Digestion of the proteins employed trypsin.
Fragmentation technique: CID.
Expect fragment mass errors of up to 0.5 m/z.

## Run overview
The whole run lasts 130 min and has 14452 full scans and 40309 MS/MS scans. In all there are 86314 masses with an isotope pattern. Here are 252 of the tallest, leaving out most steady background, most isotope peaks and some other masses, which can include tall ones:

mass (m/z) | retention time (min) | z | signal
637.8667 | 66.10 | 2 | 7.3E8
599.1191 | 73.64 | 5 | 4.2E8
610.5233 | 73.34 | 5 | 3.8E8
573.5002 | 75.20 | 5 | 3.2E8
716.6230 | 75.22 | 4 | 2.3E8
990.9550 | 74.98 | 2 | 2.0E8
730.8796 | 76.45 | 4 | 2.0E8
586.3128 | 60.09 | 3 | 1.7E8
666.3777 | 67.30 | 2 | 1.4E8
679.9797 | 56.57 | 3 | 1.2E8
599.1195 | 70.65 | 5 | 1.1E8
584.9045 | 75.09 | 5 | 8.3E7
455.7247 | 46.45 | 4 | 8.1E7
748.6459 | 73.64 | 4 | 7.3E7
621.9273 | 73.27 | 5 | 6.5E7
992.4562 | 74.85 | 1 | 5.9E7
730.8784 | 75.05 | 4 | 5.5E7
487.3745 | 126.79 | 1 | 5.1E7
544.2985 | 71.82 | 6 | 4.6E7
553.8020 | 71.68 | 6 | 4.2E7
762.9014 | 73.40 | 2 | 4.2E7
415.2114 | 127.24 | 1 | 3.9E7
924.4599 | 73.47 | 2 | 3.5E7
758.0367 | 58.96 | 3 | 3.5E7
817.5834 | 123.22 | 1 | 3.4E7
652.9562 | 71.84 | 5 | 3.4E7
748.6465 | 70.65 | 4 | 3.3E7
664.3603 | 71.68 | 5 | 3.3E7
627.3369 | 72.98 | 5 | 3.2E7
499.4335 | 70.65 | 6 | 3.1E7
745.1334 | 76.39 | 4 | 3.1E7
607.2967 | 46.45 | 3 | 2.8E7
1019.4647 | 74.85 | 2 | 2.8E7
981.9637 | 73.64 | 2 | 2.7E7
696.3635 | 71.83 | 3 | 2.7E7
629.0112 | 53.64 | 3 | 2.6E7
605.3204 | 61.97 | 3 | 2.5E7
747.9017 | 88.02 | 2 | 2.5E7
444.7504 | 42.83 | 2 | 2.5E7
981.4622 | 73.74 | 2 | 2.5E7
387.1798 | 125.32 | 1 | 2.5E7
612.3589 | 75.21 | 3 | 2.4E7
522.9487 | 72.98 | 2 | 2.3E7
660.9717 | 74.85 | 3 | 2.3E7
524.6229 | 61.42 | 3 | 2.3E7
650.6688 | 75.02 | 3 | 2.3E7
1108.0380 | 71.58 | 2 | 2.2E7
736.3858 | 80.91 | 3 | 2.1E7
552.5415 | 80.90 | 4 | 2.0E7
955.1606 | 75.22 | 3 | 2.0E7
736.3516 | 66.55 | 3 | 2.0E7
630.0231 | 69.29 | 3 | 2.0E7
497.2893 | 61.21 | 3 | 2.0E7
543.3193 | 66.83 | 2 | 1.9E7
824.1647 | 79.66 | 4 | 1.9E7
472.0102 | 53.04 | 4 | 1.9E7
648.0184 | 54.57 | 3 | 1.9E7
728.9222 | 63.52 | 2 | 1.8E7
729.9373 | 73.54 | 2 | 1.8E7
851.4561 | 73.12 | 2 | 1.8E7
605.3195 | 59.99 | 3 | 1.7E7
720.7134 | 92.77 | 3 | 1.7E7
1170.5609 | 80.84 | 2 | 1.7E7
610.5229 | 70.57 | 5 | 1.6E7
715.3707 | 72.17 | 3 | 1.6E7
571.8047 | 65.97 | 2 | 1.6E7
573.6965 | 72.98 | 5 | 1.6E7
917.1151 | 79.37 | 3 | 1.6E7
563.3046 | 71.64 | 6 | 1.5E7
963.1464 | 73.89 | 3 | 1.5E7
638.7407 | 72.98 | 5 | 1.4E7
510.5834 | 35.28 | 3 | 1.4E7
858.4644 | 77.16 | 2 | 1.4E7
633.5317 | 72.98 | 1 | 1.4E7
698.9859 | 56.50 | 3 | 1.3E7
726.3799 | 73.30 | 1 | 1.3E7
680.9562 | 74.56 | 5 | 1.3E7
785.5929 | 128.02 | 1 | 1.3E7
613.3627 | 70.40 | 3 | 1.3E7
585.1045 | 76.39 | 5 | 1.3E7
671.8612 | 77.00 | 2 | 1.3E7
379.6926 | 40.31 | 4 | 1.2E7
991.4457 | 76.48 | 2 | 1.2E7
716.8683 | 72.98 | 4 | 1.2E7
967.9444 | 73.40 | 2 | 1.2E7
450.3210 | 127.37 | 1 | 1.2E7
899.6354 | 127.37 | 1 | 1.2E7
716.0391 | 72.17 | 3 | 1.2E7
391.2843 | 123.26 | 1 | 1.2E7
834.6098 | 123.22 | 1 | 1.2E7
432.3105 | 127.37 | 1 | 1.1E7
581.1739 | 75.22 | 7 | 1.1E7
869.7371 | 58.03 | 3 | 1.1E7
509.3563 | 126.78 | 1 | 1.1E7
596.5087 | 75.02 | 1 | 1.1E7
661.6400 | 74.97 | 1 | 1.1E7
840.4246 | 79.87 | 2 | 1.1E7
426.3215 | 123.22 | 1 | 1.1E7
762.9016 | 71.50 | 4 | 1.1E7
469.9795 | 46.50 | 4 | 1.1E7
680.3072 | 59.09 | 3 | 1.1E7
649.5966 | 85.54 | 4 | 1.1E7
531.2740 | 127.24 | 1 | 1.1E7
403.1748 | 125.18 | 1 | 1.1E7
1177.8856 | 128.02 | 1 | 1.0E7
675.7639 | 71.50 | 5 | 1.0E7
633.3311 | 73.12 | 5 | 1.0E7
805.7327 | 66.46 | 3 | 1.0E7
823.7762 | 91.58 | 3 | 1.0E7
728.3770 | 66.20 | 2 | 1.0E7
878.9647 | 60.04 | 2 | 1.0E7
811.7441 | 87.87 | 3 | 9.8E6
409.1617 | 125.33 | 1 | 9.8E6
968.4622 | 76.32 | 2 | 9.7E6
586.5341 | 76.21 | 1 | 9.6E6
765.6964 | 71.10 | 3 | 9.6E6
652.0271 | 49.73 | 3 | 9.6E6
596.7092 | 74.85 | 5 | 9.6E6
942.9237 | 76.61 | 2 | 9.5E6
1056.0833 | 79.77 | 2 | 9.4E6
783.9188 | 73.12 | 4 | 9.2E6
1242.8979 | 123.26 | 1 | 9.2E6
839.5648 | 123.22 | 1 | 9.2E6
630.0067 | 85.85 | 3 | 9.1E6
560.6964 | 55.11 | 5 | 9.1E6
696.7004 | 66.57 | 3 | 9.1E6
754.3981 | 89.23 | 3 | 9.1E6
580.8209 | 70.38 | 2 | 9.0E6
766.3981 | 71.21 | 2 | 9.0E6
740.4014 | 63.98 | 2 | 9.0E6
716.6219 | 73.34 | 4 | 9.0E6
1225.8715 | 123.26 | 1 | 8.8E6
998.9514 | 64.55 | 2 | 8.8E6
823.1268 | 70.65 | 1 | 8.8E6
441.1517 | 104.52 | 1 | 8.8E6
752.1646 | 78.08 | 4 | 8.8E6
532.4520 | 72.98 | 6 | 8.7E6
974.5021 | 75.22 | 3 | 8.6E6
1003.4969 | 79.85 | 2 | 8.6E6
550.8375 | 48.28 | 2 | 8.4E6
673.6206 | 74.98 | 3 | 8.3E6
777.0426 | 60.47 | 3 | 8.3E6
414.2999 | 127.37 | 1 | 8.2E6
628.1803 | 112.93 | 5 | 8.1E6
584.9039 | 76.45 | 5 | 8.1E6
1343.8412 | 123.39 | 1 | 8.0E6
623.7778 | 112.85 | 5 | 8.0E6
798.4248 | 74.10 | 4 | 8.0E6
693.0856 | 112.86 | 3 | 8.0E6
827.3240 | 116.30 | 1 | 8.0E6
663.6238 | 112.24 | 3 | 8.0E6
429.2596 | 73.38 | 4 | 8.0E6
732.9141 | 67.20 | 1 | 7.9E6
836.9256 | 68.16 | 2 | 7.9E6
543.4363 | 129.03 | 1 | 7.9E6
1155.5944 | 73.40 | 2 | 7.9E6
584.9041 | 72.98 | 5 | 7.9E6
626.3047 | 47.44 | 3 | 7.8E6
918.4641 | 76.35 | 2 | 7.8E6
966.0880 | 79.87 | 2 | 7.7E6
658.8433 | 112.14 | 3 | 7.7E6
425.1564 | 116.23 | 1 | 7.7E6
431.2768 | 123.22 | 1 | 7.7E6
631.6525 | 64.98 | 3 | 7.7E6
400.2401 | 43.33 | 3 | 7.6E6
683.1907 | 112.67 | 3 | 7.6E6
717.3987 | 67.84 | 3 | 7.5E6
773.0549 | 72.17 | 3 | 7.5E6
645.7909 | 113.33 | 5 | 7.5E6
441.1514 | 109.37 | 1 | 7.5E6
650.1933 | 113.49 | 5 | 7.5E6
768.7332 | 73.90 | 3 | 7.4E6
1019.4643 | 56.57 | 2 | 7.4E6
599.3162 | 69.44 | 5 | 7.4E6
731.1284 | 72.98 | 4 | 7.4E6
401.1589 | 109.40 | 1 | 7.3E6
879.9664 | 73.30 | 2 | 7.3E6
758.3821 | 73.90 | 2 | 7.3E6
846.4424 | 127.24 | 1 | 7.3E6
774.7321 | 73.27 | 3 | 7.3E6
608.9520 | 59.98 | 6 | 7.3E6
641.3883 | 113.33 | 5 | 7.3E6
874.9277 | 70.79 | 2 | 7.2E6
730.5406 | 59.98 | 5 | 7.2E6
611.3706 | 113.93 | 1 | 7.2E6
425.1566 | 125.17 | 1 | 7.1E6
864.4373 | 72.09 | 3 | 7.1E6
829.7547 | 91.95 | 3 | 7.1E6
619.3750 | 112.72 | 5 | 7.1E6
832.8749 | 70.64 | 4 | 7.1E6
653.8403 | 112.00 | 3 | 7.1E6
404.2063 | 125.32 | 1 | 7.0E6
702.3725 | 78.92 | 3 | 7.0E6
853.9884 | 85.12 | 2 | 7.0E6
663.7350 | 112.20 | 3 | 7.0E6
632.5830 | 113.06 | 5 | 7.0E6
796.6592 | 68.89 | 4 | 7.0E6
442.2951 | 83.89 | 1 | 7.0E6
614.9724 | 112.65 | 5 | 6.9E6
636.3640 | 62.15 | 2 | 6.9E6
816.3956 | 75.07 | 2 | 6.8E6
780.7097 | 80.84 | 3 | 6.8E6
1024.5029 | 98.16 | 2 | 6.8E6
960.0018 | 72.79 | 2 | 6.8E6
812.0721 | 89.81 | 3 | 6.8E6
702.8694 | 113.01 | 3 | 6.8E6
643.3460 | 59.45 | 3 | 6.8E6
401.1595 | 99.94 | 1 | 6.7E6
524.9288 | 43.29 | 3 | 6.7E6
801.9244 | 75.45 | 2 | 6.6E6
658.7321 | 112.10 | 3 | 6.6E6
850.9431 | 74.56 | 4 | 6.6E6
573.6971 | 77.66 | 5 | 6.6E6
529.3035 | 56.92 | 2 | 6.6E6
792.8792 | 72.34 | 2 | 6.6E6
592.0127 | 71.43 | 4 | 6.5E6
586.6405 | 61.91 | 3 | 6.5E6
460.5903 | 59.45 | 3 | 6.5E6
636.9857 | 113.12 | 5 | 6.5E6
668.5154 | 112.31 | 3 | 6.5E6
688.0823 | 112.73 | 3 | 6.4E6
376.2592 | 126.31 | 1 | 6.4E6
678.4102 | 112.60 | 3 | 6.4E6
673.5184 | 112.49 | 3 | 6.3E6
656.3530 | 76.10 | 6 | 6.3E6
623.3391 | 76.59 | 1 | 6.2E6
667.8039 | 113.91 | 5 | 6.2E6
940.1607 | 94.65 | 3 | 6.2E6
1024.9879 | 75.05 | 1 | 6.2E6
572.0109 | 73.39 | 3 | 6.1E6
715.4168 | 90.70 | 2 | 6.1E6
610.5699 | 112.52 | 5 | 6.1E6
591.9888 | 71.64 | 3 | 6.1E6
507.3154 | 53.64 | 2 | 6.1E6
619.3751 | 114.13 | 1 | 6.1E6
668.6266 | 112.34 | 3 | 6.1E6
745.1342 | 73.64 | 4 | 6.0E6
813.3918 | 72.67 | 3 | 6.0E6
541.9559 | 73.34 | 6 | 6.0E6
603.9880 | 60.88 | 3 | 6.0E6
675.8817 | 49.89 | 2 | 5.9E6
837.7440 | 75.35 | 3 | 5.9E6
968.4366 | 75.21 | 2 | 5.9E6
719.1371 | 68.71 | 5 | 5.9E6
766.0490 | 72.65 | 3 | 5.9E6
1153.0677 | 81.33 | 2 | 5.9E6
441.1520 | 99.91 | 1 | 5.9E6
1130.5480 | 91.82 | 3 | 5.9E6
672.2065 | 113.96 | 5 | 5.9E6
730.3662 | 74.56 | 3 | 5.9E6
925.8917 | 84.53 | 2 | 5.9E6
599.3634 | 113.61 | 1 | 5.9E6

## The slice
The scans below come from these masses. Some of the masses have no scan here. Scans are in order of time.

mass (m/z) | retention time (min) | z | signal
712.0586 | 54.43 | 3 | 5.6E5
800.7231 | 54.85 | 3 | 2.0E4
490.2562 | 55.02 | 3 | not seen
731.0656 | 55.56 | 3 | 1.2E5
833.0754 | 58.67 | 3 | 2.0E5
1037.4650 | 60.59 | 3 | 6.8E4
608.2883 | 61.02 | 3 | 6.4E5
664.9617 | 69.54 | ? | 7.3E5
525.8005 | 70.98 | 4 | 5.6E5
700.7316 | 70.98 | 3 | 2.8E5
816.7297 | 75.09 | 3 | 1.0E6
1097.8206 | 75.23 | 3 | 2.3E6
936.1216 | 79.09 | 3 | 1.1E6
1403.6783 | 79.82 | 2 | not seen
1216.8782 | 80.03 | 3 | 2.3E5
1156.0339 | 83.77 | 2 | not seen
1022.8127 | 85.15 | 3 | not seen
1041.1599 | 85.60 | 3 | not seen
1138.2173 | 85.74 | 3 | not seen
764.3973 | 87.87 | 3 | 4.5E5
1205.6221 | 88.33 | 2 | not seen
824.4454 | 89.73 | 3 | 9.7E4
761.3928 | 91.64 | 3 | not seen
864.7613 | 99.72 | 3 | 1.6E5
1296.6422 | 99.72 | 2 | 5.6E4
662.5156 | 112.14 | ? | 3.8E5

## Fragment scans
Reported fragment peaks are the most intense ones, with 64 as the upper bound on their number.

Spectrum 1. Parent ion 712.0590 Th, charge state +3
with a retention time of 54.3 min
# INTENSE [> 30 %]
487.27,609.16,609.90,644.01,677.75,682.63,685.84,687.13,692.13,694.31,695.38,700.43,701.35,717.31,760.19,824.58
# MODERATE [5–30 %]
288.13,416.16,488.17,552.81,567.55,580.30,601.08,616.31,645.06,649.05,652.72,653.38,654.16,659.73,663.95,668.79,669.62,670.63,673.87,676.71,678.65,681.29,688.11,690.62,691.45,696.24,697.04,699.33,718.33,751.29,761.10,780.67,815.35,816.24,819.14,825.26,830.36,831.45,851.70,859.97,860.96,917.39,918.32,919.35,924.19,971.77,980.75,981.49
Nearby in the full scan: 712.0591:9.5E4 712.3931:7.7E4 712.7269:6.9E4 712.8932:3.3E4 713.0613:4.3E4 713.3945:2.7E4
Explained peaks: 288.13: y2 +LR, 416.16: y3 +Q, 487.27: y4 +A, 616.31: y5 +E, 717.31: y6 +T, 830.36: y7 +L, 917.39: y8 +S, 692.13: b6, 552.81: b10++, 609.16: b11++ +L, 652.72: b12++ +S, 760.19: b14++ +LT, 824.58: b15++ +E, 859.97: b16++ +A, 924.19: b17++ +Q, 980.75: b18++ +L, 699.33: y6-H2O, 644.01: b12-H2O++, 488.17: y4 iso1, 831.45: y7 iso1, 918.32: y8 iso1
Candidate: ILEAHQNVAQLSLTEAQLR [very strong]

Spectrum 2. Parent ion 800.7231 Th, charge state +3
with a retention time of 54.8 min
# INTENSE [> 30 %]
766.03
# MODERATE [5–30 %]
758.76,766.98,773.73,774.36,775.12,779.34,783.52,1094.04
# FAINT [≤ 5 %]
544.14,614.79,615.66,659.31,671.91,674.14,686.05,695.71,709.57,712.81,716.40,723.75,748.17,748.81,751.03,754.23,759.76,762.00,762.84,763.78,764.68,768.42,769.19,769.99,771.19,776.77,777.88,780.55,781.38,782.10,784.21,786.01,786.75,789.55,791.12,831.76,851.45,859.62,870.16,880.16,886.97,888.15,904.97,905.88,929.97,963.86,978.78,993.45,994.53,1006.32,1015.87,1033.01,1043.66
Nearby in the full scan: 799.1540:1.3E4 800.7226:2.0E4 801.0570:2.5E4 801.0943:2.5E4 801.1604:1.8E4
Explained peaks: no ion series assigned
Candidate: unknown

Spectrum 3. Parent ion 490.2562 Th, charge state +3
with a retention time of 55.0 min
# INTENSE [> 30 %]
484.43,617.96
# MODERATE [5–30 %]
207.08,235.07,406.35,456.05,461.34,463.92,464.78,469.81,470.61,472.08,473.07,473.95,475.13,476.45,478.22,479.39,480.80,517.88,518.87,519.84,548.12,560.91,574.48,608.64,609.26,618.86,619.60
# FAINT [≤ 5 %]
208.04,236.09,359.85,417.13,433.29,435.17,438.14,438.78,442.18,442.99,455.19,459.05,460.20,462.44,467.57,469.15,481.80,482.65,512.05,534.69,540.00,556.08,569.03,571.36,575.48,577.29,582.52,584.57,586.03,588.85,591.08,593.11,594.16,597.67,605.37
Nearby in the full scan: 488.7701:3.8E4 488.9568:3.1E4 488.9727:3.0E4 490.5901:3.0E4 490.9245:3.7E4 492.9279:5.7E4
Explained peaks: 475.13: y4, 517.88: y9++, 574.48: y10++ +I, 617.96: y11++ +S, 235.07: b2 +SF, 435.17: b4 +SI, 548.12: b5 +L, 207.08: a2, 461.34: y8++ or y12+++, 484.43: p-H2O+++
Candidate: SFSILGNFQDGKR [moderate]; SFSIIGDFQNGKR [very weak]
Different peptides fit this precursor.

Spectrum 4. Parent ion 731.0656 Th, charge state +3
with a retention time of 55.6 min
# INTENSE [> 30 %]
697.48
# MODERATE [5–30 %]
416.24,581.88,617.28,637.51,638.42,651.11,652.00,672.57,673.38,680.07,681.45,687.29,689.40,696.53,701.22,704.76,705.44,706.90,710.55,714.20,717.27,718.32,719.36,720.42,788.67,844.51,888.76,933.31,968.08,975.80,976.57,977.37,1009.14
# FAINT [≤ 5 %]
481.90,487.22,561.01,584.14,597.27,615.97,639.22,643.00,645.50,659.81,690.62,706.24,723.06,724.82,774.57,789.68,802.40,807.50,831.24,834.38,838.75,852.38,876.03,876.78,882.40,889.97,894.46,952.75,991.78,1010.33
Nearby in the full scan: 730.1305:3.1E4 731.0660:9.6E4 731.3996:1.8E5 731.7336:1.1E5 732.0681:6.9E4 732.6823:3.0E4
Against scan 1, the neutral mass is about 57.02 Da heavier. Shared peaks include that scan's y3, y4 and y6. Shifted by that mass, divided by the ion's charge: that scan's b18++ to 1009.14.
Explained peaks: 416.24: y3 +QLR, 487.22: y4 +A, 717.27: y6 +TE, 1009.14: b18++, 672.57: b12-H2O++
Candidate: [Carbamidomethyl]-ILEAHQNVAQLSLTEAQLR [moderate]

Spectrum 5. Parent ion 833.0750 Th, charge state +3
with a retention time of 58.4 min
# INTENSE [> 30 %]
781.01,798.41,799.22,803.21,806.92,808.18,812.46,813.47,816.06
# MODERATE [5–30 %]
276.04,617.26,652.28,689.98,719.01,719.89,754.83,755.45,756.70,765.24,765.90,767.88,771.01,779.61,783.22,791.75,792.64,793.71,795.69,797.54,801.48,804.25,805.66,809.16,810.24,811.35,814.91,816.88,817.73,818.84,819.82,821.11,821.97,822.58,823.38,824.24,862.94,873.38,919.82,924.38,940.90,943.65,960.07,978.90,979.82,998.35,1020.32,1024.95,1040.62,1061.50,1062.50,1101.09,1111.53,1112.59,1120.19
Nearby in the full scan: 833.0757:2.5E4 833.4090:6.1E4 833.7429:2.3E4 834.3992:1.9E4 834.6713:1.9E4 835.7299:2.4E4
Explained peaks: 276.04: y2 +TR, 617.26: y5 +IID, 1061.50: y9, 978.90: y16++, 719.01: b13++, 803.21: b15++ +PA, 940.90: b17++ +EF, 1111.53: b20++ +IID, 808.18: b8 or y13-H2O++
Candidate: VSGQGLHEGH[Carbamidomethyl]TFEPAEFIIDTR [very weak]; [Carbamidomethyl]-VSGQGLHEGHTFEPAEFIIDTR [very weak]; VSGQGLH[Carbamidomethyl]EGHTFEPAEFIIDTR [very weak]
The fragments leave the site open.

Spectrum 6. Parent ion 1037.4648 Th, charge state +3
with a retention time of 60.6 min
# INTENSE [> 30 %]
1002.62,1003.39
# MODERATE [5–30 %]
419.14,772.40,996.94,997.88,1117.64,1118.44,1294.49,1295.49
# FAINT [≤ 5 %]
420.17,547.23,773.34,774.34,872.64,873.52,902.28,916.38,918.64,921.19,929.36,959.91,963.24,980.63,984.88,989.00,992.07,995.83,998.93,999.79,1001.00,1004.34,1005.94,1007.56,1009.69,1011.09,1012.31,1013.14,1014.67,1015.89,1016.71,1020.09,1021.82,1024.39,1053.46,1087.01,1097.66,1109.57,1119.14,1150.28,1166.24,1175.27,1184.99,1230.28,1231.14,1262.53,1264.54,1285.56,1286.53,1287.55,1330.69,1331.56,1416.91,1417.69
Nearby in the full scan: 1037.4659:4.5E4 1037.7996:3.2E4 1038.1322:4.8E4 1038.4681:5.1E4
Explained peaks: 419.14: y3 +PFR, 547.23: y4 +Q, 772.40: y7 +PGA, 420.17: y3 iso1, 773.34: y7 iso1
Candidate: [Carbamidomethyl]-QC[Carbamidomethyl]MGAVTLNPAADSFDISC[Carbamidomethyl]NEPGAQPFR [very weak]

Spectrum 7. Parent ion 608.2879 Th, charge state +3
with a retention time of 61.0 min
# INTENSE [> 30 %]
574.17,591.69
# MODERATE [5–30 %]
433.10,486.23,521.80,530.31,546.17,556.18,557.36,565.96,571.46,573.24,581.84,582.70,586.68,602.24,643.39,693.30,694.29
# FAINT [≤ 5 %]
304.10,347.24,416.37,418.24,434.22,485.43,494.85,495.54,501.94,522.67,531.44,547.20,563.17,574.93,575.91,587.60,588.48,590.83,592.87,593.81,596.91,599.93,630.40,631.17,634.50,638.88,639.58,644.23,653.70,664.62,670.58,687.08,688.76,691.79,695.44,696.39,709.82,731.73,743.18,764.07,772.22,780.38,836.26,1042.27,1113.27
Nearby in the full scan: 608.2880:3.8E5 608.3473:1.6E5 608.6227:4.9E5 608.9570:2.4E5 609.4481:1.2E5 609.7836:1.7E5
Explained peaks: 433.10: y3 +EER, 546.17: y4 +L, 693.30: y5 +F, 418.24: y7++ +AA, 494.85: b7++, 530.31: b8++ +A, 565.96: b9++ or b4, 602.24: p-H2O+++, 547.20: y4 iso1, 694.29: y5 iso1
Candidate: [Carbamidomethyl]-QQDHFFQAAFLEER [weak]; QQDH[Carbamidomethyl]FFQAAFLEER [very weak]
The fragments leave the site open.

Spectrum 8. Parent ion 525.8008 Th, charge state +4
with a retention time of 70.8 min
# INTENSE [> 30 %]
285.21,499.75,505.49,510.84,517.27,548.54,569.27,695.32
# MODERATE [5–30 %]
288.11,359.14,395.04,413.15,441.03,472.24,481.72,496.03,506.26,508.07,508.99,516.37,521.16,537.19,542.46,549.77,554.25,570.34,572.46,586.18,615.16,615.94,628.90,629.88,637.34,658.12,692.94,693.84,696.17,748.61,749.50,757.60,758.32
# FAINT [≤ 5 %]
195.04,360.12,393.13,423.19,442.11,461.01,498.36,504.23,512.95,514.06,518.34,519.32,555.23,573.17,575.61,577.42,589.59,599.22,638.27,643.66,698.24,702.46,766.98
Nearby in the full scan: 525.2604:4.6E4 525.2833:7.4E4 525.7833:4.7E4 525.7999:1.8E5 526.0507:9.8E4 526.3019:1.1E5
Explained peaks: 288.11: y2 +IR, 359.14: y3 +A, 472.24: y4 +L, 569.27: y5 +P, 285.21: y5++, 510.84: y13+++, 548.54: y14+++ +L, 586.18: y15+++ +L, 615.16: y16+++ +S, 554.25: b5-NH3, 572.46: b10-H2O++, 628.90: b11-H2O++, 692.94: b12-H2O++, 757.60: b13-H2O++, 481.72: y12+++ or b8++, 360.12: y3 iso1
Candidate: QESLLSRFEALKEPLAIR [very strong]

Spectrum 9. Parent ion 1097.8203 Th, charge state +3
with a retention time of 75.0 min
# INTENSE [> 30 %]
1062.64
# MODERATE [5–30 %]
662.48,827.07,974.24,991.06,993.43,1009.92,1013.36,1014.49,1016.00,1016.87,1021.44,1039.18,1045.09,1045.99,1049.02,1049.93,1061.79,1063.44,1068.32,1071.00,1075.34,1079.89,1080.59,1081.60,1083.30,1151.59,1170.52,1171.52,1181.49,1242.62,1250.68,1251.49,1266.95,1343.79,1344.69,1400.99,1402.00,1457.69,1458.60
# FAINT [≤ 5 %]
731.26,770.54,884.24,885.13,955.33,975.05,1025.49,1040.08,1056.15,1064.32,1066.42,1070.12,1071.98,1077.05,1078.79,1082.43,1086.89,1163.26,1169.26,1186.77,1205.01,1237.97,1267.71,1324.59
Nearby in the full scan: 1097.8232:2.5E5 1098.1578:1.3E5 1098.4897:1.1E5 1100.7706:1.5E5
Explained peaks: 731.26: y6, 827.07: y14++, 1049.02: y18++, 1170.52: y20++ +EN, 1250.68: y21++ +C[Carbamidomethyl], 1343.79: y22++ +W, 1400.99: y23++ +N, 1457.69: y24++ +N, 1021.44: y25+++ +F, 1080.59: b9, 1062.64: b9-H2O, 1063.44: b9-H2O iso1
Candidate: ASAFNNWC[Carbamidomethyl]ENAEEDLSEPVHC[Carbamidomethyl]VSLNEIR as its M+1 isotope [moderate]; ASAFNN[Deamidated]WC[Carbamidomethyl]ENAEEDLSEPVHC[Carbamidomethyl]VSLNEIR [very weak]; ASAFN[Deamidated]NWC[Carbamidomethyl]ENAEEDLSEPVHC[Carbamidomethyl]VSLNEIR [very weak]

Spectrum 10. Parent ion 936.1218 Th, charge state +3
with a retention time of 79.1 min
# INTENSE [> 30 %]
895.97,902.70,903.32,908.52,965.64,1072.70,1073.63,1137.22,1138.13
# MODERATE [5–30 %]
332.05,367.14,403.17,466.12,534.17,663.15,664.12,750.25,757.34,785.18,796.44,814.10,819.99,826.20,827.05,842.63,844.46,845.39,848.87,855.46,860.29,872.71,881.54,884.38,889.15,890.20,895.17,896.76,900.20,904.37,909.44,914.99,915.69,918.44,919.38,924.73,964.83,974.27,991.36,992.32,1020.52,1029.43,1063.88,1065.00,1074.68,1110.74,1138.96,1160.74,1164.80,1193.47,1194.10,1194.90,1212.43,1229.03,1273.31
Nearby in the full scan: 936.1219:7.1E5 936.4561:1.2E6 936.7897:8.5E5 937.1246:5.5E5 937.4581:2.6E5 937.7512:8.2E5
Explained peaks: 844.46: y13++, 908.52: y14++ +Q, 964.83: y15++ +L, 1029.43: y16++ +Q, 1072.70: y17++ +S, 1137.22: y18++ +E, 1193.47: y19++ +L, 1229.03: y20++ +A, 819.99: y20+++, 848.87: y21+++ +S, 534.17: b5, 663.15: b6 +E, 750.25: b7 +S, 991.36: b9 +QL, 403.17: b4-H2O, 860.29: b8-H2O, 664.12: b6 iso1, 992.32: b9 iso1
Candidate: DFSALESQLQD[Carbamidomethyl]TQELLQEENRQK [very weak]; DFSALESQLQDTQE[Carbamidomethyl]LLQEENRQK [very weak]
The fragments leave the site open.

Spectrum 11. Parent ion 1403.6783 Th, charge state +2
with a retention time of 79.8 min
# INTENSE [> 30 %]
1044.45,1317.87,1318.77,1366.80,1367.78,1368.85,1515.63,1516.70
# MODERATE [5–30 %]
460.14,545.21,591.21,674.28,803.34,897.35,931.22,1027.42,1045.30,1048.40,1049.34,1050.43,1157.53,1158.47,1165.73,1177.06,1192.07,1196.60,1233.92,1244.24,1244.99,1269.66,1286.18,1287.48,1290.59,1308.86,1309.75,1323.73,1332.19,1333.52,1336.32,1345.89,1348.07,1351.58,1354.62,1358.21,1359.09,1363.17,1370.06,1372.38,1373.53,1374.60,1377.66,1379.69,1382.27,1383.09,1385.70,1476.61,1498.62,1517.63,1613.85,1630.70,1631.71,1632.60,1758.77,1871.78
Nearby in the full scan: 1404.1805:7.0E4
Explained peaks: 545.21: y4, 674.28: y5 +E, 803.34: y6 +E, 931.22: y7 +Q, 1044.45: y8 +L, 1157.53: y9 +L, 1515.63: y12 +TQE, 1630.70: y13 +D, 1758.77: y14 +Q, 1871.78: y15 +L, 1244.24: y21++, 1317.87: y22++ +F, 591.21: b5, 1048.40: b9, 1027.42: y8-NH3, 1498.62: y12-NH3, 460.14: b4-H2O, 1374.60: b12-H2O, 1045.30: y8 iso1, 1049.34: b9 iso1, 1516.70: y12 iso1, 1631.71: y13 iso1
Candidate: [Carbamidomethyl]-DFSALESQLQDTQELLQEENRQK [weak]; D[Carbamidomethyl]FSALESQLQDTQELLQEENRQK [very weak]
The fragments leave the site open.

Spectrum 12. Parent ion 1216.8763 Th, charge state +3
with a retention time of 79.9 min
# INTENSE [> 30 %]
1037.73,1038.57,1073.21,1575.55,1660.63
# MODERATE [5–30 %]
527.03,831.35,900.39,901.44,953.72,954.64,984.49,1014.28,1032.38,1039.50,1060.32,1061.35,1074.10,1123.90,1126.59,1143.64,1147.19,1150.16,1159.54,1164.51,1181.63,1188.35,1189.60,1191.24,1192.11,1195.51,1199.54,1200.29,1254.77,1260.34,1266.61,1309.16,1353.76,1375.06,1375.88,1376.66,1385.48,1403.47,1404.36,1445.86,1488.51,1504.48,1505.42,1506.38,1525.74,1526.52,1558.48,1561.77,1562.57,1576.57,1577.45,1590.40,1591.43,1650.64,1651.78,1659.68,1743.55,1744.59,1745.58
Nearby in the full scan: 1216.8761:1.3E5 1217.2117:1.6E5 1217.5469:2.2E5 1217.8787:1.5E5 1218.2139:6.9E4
Explained peaks: 900.39: y8, 1060.32: y9 +C[Carbamidomethyl], 1188.35: y10 +Q, 831.35: y14++, 953.72: y16++ +PF, 1037.73: y18++ +PA, 1073.21: y19++ +A, 1123.90: y20++ +T, 1309.16: y23++ +GQW, 1525.74: y27++, 1032.38: b10, 1403.47: b13 +GQW, 1504.48: b14 +T, 1575.55: b15 +A, 1743.55: b17 +PA, 1375.06: b25++, 1488.51: b27++ +PE, 1561.77: b28++ +F, 1659.68: b30++ +PV, 1014.28: b10-H2O, 1200.29: b12-NH3, 1385.48: b13-H2O, 1558.48: b15-NH3, 1650.64: b30-H2O++, 1061.35: a11, 1404.36: b13 iso1, 1576.57: b15 iso1
Candidate: GNDAIQC[Carbamidomethyl]ADSGQWTAPAPFC[Carbamidomethyl]EALQC[Carbamidomethyl]PEFPVPSK [strong]

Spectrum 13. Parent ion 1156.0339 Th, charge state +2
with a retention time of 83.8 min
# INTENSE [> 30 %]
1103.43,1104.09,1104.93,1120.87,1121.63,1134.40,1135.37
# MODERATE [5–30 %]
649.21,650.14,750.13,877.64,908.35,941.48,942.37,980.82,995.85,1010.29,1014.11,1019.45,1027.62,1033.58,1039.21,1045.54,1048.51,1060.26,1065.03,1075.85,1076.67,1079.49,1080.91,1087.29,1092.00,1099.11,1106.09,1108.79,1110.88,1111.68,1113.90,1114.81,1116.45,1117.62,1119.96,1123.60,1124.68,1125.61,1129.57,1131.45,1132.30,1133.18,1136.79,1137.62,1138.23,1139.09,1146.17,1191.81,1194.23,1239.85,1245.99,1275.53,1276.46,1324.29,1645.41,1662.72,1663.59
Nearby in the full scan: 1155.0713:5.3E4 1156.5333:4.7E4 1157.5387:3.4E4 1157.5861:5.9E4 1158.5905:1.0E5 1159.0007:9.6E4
Explained peaks: 649.21: y5, 750.13: y6 +T, 1099.11: b9, 1645.41: b14-NH3, 650.14: y5 iso1
Candidate: [Carbamidomethyl]-TSFYMGLNQFSDLTPEEFK [weak]

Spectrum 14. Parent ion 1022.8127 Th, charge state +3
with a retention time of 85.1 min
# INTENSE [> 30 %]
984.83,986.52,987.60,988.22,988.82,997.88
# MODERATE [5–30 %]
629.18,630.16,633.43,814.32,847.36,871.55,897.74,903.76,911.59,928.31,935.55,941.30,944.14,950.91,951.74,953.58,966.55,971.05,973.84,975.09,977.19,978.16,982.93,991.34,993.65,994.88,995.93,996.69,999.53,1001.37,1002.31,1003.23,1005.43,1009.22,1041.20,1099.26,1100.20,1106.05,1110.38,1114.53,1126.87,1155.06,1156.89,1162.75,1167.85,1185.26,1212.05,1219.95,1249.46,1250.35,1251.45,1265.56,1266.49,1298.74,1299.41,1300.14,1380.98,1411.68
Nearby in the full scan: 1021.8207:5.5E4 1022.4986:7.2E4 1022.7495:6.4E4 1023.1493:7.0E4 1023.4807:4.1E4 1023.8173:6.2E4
Explained peaks: 629.18: y5, 814.32: y7 +AN, 986.52: y9 +N[Deamidated]G, 928.31: y16++, 1114.53: y19++ +EDE, 984.83: b15++, 1162.75: b19++, 871.55: y8 or y15++, 1041.20: b16++ or y18-H2O++
Candidate: VHQC[Carbamidomethyl]WQEDELFGYQFLN[Deamidated]GANPMLLR [moderate]

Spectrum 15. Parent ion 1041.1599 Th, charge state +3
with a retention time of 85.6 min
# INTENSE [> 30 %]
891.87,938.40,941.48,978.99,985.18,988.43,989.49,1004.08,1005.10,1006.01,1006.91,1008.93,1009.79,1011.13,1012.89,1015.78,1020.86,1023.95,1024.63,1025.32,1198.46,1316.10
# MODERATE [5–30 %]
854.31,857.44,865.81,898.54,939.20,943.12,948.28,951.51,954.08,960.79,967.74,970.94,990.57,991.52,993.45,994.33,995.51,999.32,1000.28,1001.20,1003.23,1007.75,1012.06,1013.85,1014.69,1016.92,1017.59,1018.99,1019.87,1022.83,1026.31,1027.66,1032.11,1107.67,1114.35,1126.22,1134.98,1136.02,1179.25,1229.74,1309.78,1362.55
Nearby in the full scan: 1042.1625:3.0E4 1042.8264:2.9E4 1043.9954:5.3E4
Explained peaks: no ion series assigned
Candidate: unknown

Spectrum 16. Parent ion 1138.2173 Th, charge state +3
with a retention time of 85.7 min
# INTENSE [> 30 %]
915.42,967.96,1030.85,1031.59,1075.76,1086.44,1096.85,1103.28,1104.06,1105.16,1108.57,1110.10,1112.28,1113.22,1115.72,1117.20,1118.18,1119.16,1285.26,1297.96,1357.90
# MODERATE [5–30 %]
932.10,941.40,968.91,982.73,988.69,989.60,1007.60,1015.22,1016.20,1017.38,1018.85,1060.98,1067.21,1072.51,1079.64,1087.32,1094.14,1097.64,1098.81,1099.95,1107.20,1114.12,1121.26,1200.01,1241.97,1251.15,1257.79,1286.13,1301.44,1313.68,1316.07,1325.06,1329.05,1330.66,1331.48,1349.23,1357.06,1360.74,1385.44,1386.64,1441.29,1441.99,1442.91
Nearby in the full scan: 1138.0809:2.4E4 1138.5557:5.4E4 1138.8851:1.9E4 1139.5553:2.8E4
Explained peaks: no ion series assigned
Candidate: no peptide assigned

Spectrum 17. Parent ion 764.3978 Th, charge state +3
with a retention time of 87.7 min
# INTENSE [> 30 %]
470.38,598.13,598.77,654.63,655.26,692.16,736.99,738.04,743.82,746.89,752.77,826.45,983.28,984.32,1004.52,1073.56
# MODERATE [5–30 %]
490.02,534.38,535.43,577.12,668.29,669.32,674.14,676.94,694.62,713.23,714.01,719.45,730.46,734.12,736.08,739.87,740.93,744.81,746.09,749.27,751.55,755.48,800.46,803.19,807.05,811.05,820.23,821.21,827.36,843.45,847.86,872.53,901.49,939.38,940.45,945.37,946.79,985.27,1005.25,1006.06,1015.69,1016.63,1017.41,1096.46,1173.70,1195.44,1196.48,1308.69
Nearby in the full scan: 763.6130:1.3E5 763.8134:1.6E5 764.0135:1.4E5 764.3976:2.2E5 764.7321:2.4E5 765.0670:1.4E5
Explained peaks: 490.02: y4, 577.12: y5 +S, 692.16: y6 +D, 820.23: y7 +Q, 983.28: y8 +Y, 1096.46: y9 +L, 676.94: y11++ +QQ, 1004.52: y17++, 713.23: b6, 826.45: b7 +L, 939.38: b8 +L, 534.38: b9++ +Q, 598.77: b10++ +Q, 1308.69: b11 +L, 655.26: b11++, 800.46: b13++ +YQ, 901.49: b15++ +DS, 1016.63: b17++ +DD, 674.14: y6-H2O, 803.19: y7-NH3, 827.36: b7 iso1, 940.45: b8 iso1, 984.32: y8 iso1
Candidate: [Carbamidomethyl]-LLVDSQLLQQLYQDSDDLK [weak]

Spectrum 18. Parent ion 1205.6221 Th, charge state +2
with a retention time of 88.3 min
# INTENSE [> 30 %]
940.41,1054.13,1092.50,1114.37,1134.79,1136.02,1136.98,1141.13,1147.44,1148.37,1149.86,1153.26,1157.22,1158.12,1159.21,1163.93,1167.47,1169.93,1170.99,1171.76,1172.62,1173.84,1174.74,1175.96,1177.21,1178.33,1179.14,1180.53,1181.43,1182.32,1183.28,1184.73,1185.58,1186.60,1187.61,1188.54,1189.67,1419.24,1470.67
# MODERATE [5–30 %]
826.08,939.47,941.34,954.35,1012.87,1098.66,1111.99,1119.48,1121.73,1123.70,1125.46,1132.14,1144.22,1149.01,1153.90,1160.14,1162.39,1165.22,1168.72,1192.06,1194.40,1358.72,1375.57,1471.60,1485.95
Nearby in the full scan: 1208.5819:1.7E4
Explained peaks: 940.41: y7, 1470.67: b14, 941.34: y7 iso1, 1471.60: b14 iso1
Candidate: [Carbamidomethyl]-AVVGEEALTSDDLLYLEFLQK [very weak]; PHNLKVHILDTESFETTFGPK [very weak]
Different peptides fit this precursor.

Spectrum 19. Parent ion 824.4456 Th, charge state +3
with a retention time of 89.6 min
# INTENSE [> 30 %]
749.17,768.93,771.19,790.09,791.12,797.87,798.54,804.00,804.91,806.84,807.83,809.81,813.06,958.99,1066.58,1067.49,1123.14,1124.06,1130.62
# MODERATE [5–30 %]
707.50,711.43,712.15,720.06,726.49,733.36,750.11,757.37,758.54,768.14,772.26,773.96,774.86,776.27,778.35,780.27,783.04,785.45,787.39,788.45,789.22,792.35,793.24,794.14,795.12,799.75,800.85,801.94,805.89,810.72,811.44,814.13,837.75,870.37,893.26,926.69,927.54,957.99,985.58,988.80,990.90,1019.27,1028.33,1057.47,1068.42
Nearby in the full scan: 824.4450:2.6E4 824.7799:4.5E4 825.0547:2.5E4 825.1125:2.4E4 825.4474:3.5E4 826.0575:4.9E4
Explained peaks: 733.36: y7, 893.26: y8 +C[Carbamidomethyl], 1066.58: y18++, 1123.14: y19++ +L, 749.17: y19+++, 790.09: b13++, 926.69: b15++ +C[Carbamidomethyl]L
Candidate: LILPLIFRELELQC[Carbamidomethyl]LDGDDAK [strong]

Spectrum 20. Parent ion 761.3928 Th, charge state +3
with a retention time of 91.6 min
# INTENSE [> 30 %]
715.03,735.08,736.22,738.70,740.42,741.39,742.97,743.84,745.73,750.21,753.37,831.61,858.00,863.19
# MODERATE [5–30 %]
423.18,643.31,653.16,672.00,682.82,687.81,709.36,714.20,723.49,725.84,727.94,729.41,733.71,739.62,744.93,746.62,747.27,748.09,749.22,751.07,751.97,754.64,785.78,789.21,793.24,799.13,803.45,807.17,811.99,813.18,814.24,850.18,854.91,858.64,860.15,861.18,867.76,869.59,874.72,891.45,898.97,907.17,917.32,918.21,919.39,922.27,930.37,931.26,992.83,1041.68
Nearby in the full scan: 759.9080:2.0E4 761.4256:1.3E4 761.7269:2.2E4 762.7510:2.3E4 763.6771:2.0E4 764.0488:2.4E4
Explained peaks: 423.18: y3 +FTR, 793.24: y6 +QEL, 738.70: y13++, 863.19: y15++ +TF, 919.39: b9, 745.73: b15++, 930.37: b18++ +QEL
Candidate: GLNMAATFLGNNTAIQELFTR [strong]

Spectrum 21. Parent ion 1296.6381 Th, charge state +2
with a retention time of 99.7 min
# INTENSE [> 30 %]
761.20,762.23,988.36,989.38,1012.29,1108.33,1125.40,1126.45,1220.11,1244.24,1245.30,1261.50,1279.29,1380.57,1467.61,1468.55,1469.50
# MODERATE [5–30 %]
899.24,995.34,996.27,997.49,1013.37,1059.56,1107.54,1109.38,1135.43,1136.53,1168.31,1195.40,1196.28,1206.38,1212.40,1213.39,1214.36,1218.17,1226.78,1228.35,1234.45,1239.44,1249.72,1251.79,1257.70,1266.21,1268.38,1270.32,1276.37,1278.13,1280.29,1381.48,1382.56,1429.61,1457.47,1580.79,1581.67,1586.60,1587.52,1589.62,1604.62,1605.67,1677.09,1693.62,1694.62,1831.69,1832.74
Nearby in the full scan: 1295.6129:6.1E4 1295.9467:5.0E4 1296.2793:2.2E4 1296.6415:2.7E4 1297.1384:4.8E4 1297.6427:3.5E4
Explained peaks: 761.20: y6, 988.36: y8 +NI, 1135.43: y9 +F, 1380.57: y12 +SGT, 1467.61: y13 +S, 1580.79: y14 +I, 1693.62: y15 +L, 899.24: b8, 1012.29: b9 +L, 1125.40: b10 +I, 1212.40: b11 +S, 1457.47: b14 +SGT, 1604.62: b15 +F, 1831.69: b17 +NI, 995.34: b9-NH3, 1108.33: b10-NH3, 1195.40: b11-NH3, 1586.60: b15-H2O, 1587.52: b15-NH3, 1429.61: a14, 989.38: y8 iso1, 996.27: b9-NH3 iso1, 1013.37: b9 iso1, 1109.38: b10-NH3 iso1, 1126.45: b10 iso1, 1136.53: y9 iso1, 1196.28: b11-NH3 iso1, 1213.39: b11 iso1, 1381.48: y12 iso1, 1468.55: y13 iso1, 1581.67: y14 iso1, 1605.67: b15 iso1, 1694.62: y15 iso1, 1832.74: b17 iso1
Candidate: DLNDLAQELISSGTFNIDQIEEK [strong]

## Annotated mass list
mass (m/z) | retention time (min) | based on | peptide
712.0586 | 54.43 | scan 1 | ILEAHQNVAQLSLTEAQLR
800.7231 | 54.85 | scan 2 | not assigned
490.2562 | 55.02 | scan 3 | SFSILGNFQDGKR (uncertain)
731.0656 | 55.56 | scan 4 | [Carbamidomethyl]-ILEAHQNVAQLSLTEAQLR (uncertain)
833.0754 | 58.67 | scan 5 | VSGQGLHEGH[Carbamidomethyl]TFEPAEFIIDTR (only a guess)
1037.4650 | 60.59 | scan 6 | [Carbamidomethyl]-QC[Carbamidomethyl]MGAVTLNPAADSFDISC[Carbamidomethyl]NEPGAQPFR (only a guess)
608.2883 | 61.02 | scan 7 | [Carbamidomethyl]-QQDHFFQAAFLEER (uncertain)
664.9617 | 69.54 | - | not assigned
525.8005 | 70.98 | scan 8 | QESLLSRFEALKEPLAIR
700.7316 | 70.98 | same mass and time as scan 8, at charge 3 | QESLLSRFEALKEPLAIR
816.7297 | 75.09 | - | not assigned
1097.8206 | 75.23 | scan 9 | ASAFNNWC[Carbamidomethyl]ENAEEDLSEPVHC[Carbamidomethyl]VSLNEIR as its M+1 isotope (modification uncertain)
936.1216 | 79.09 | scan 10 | DFSALESQLQD[Carbamidomethyl]TQELLQEENRQK (only a guess)
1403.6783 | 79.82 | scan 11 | [Carbamidomethyl]-DFSALESQLQDTQELLQEENRQK (uncertain)
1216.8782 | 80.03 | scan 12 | GNDAIQC[Carbamidomethyl]ADSGQWTAPAPFC[Carbamidomethyl]EALQC[Carbamidomethyl]PEFPVPSK
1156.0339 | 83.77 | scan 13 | [Carbamidomethyl]-TSFYMGLNQFSDLTPEEFK (only a guess)
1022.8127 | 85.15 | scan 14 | VHQC[Carbamidomethyl]WQEDELFGYQFLN[Deamidated]GANPMLLR (uncertain)
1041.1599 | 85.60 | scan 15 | not assigned
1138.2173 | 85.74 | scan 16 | not assigned
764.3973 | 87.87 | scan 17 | [Carbamidomethyl]-LLVDSQLLQQLYQDSDDLK (uncertain)
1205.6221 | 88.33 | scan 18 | [Carbamidomethyl]-AVVGEEALTSDDLLYLEFLQK (only a guess)
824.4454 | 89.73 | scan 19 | LILPLIFRELELQC[Carbamidomethyl]LDGDDAK
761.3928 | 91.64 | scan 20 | GLNMAATFLGNNTAIQELFTR
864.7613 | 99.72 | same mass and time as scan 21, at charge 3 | DLNDLAQELISSGTFNIDQIEEK
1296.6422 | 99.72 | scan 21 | DLNDLAQELISSGTFNIDQIEEK
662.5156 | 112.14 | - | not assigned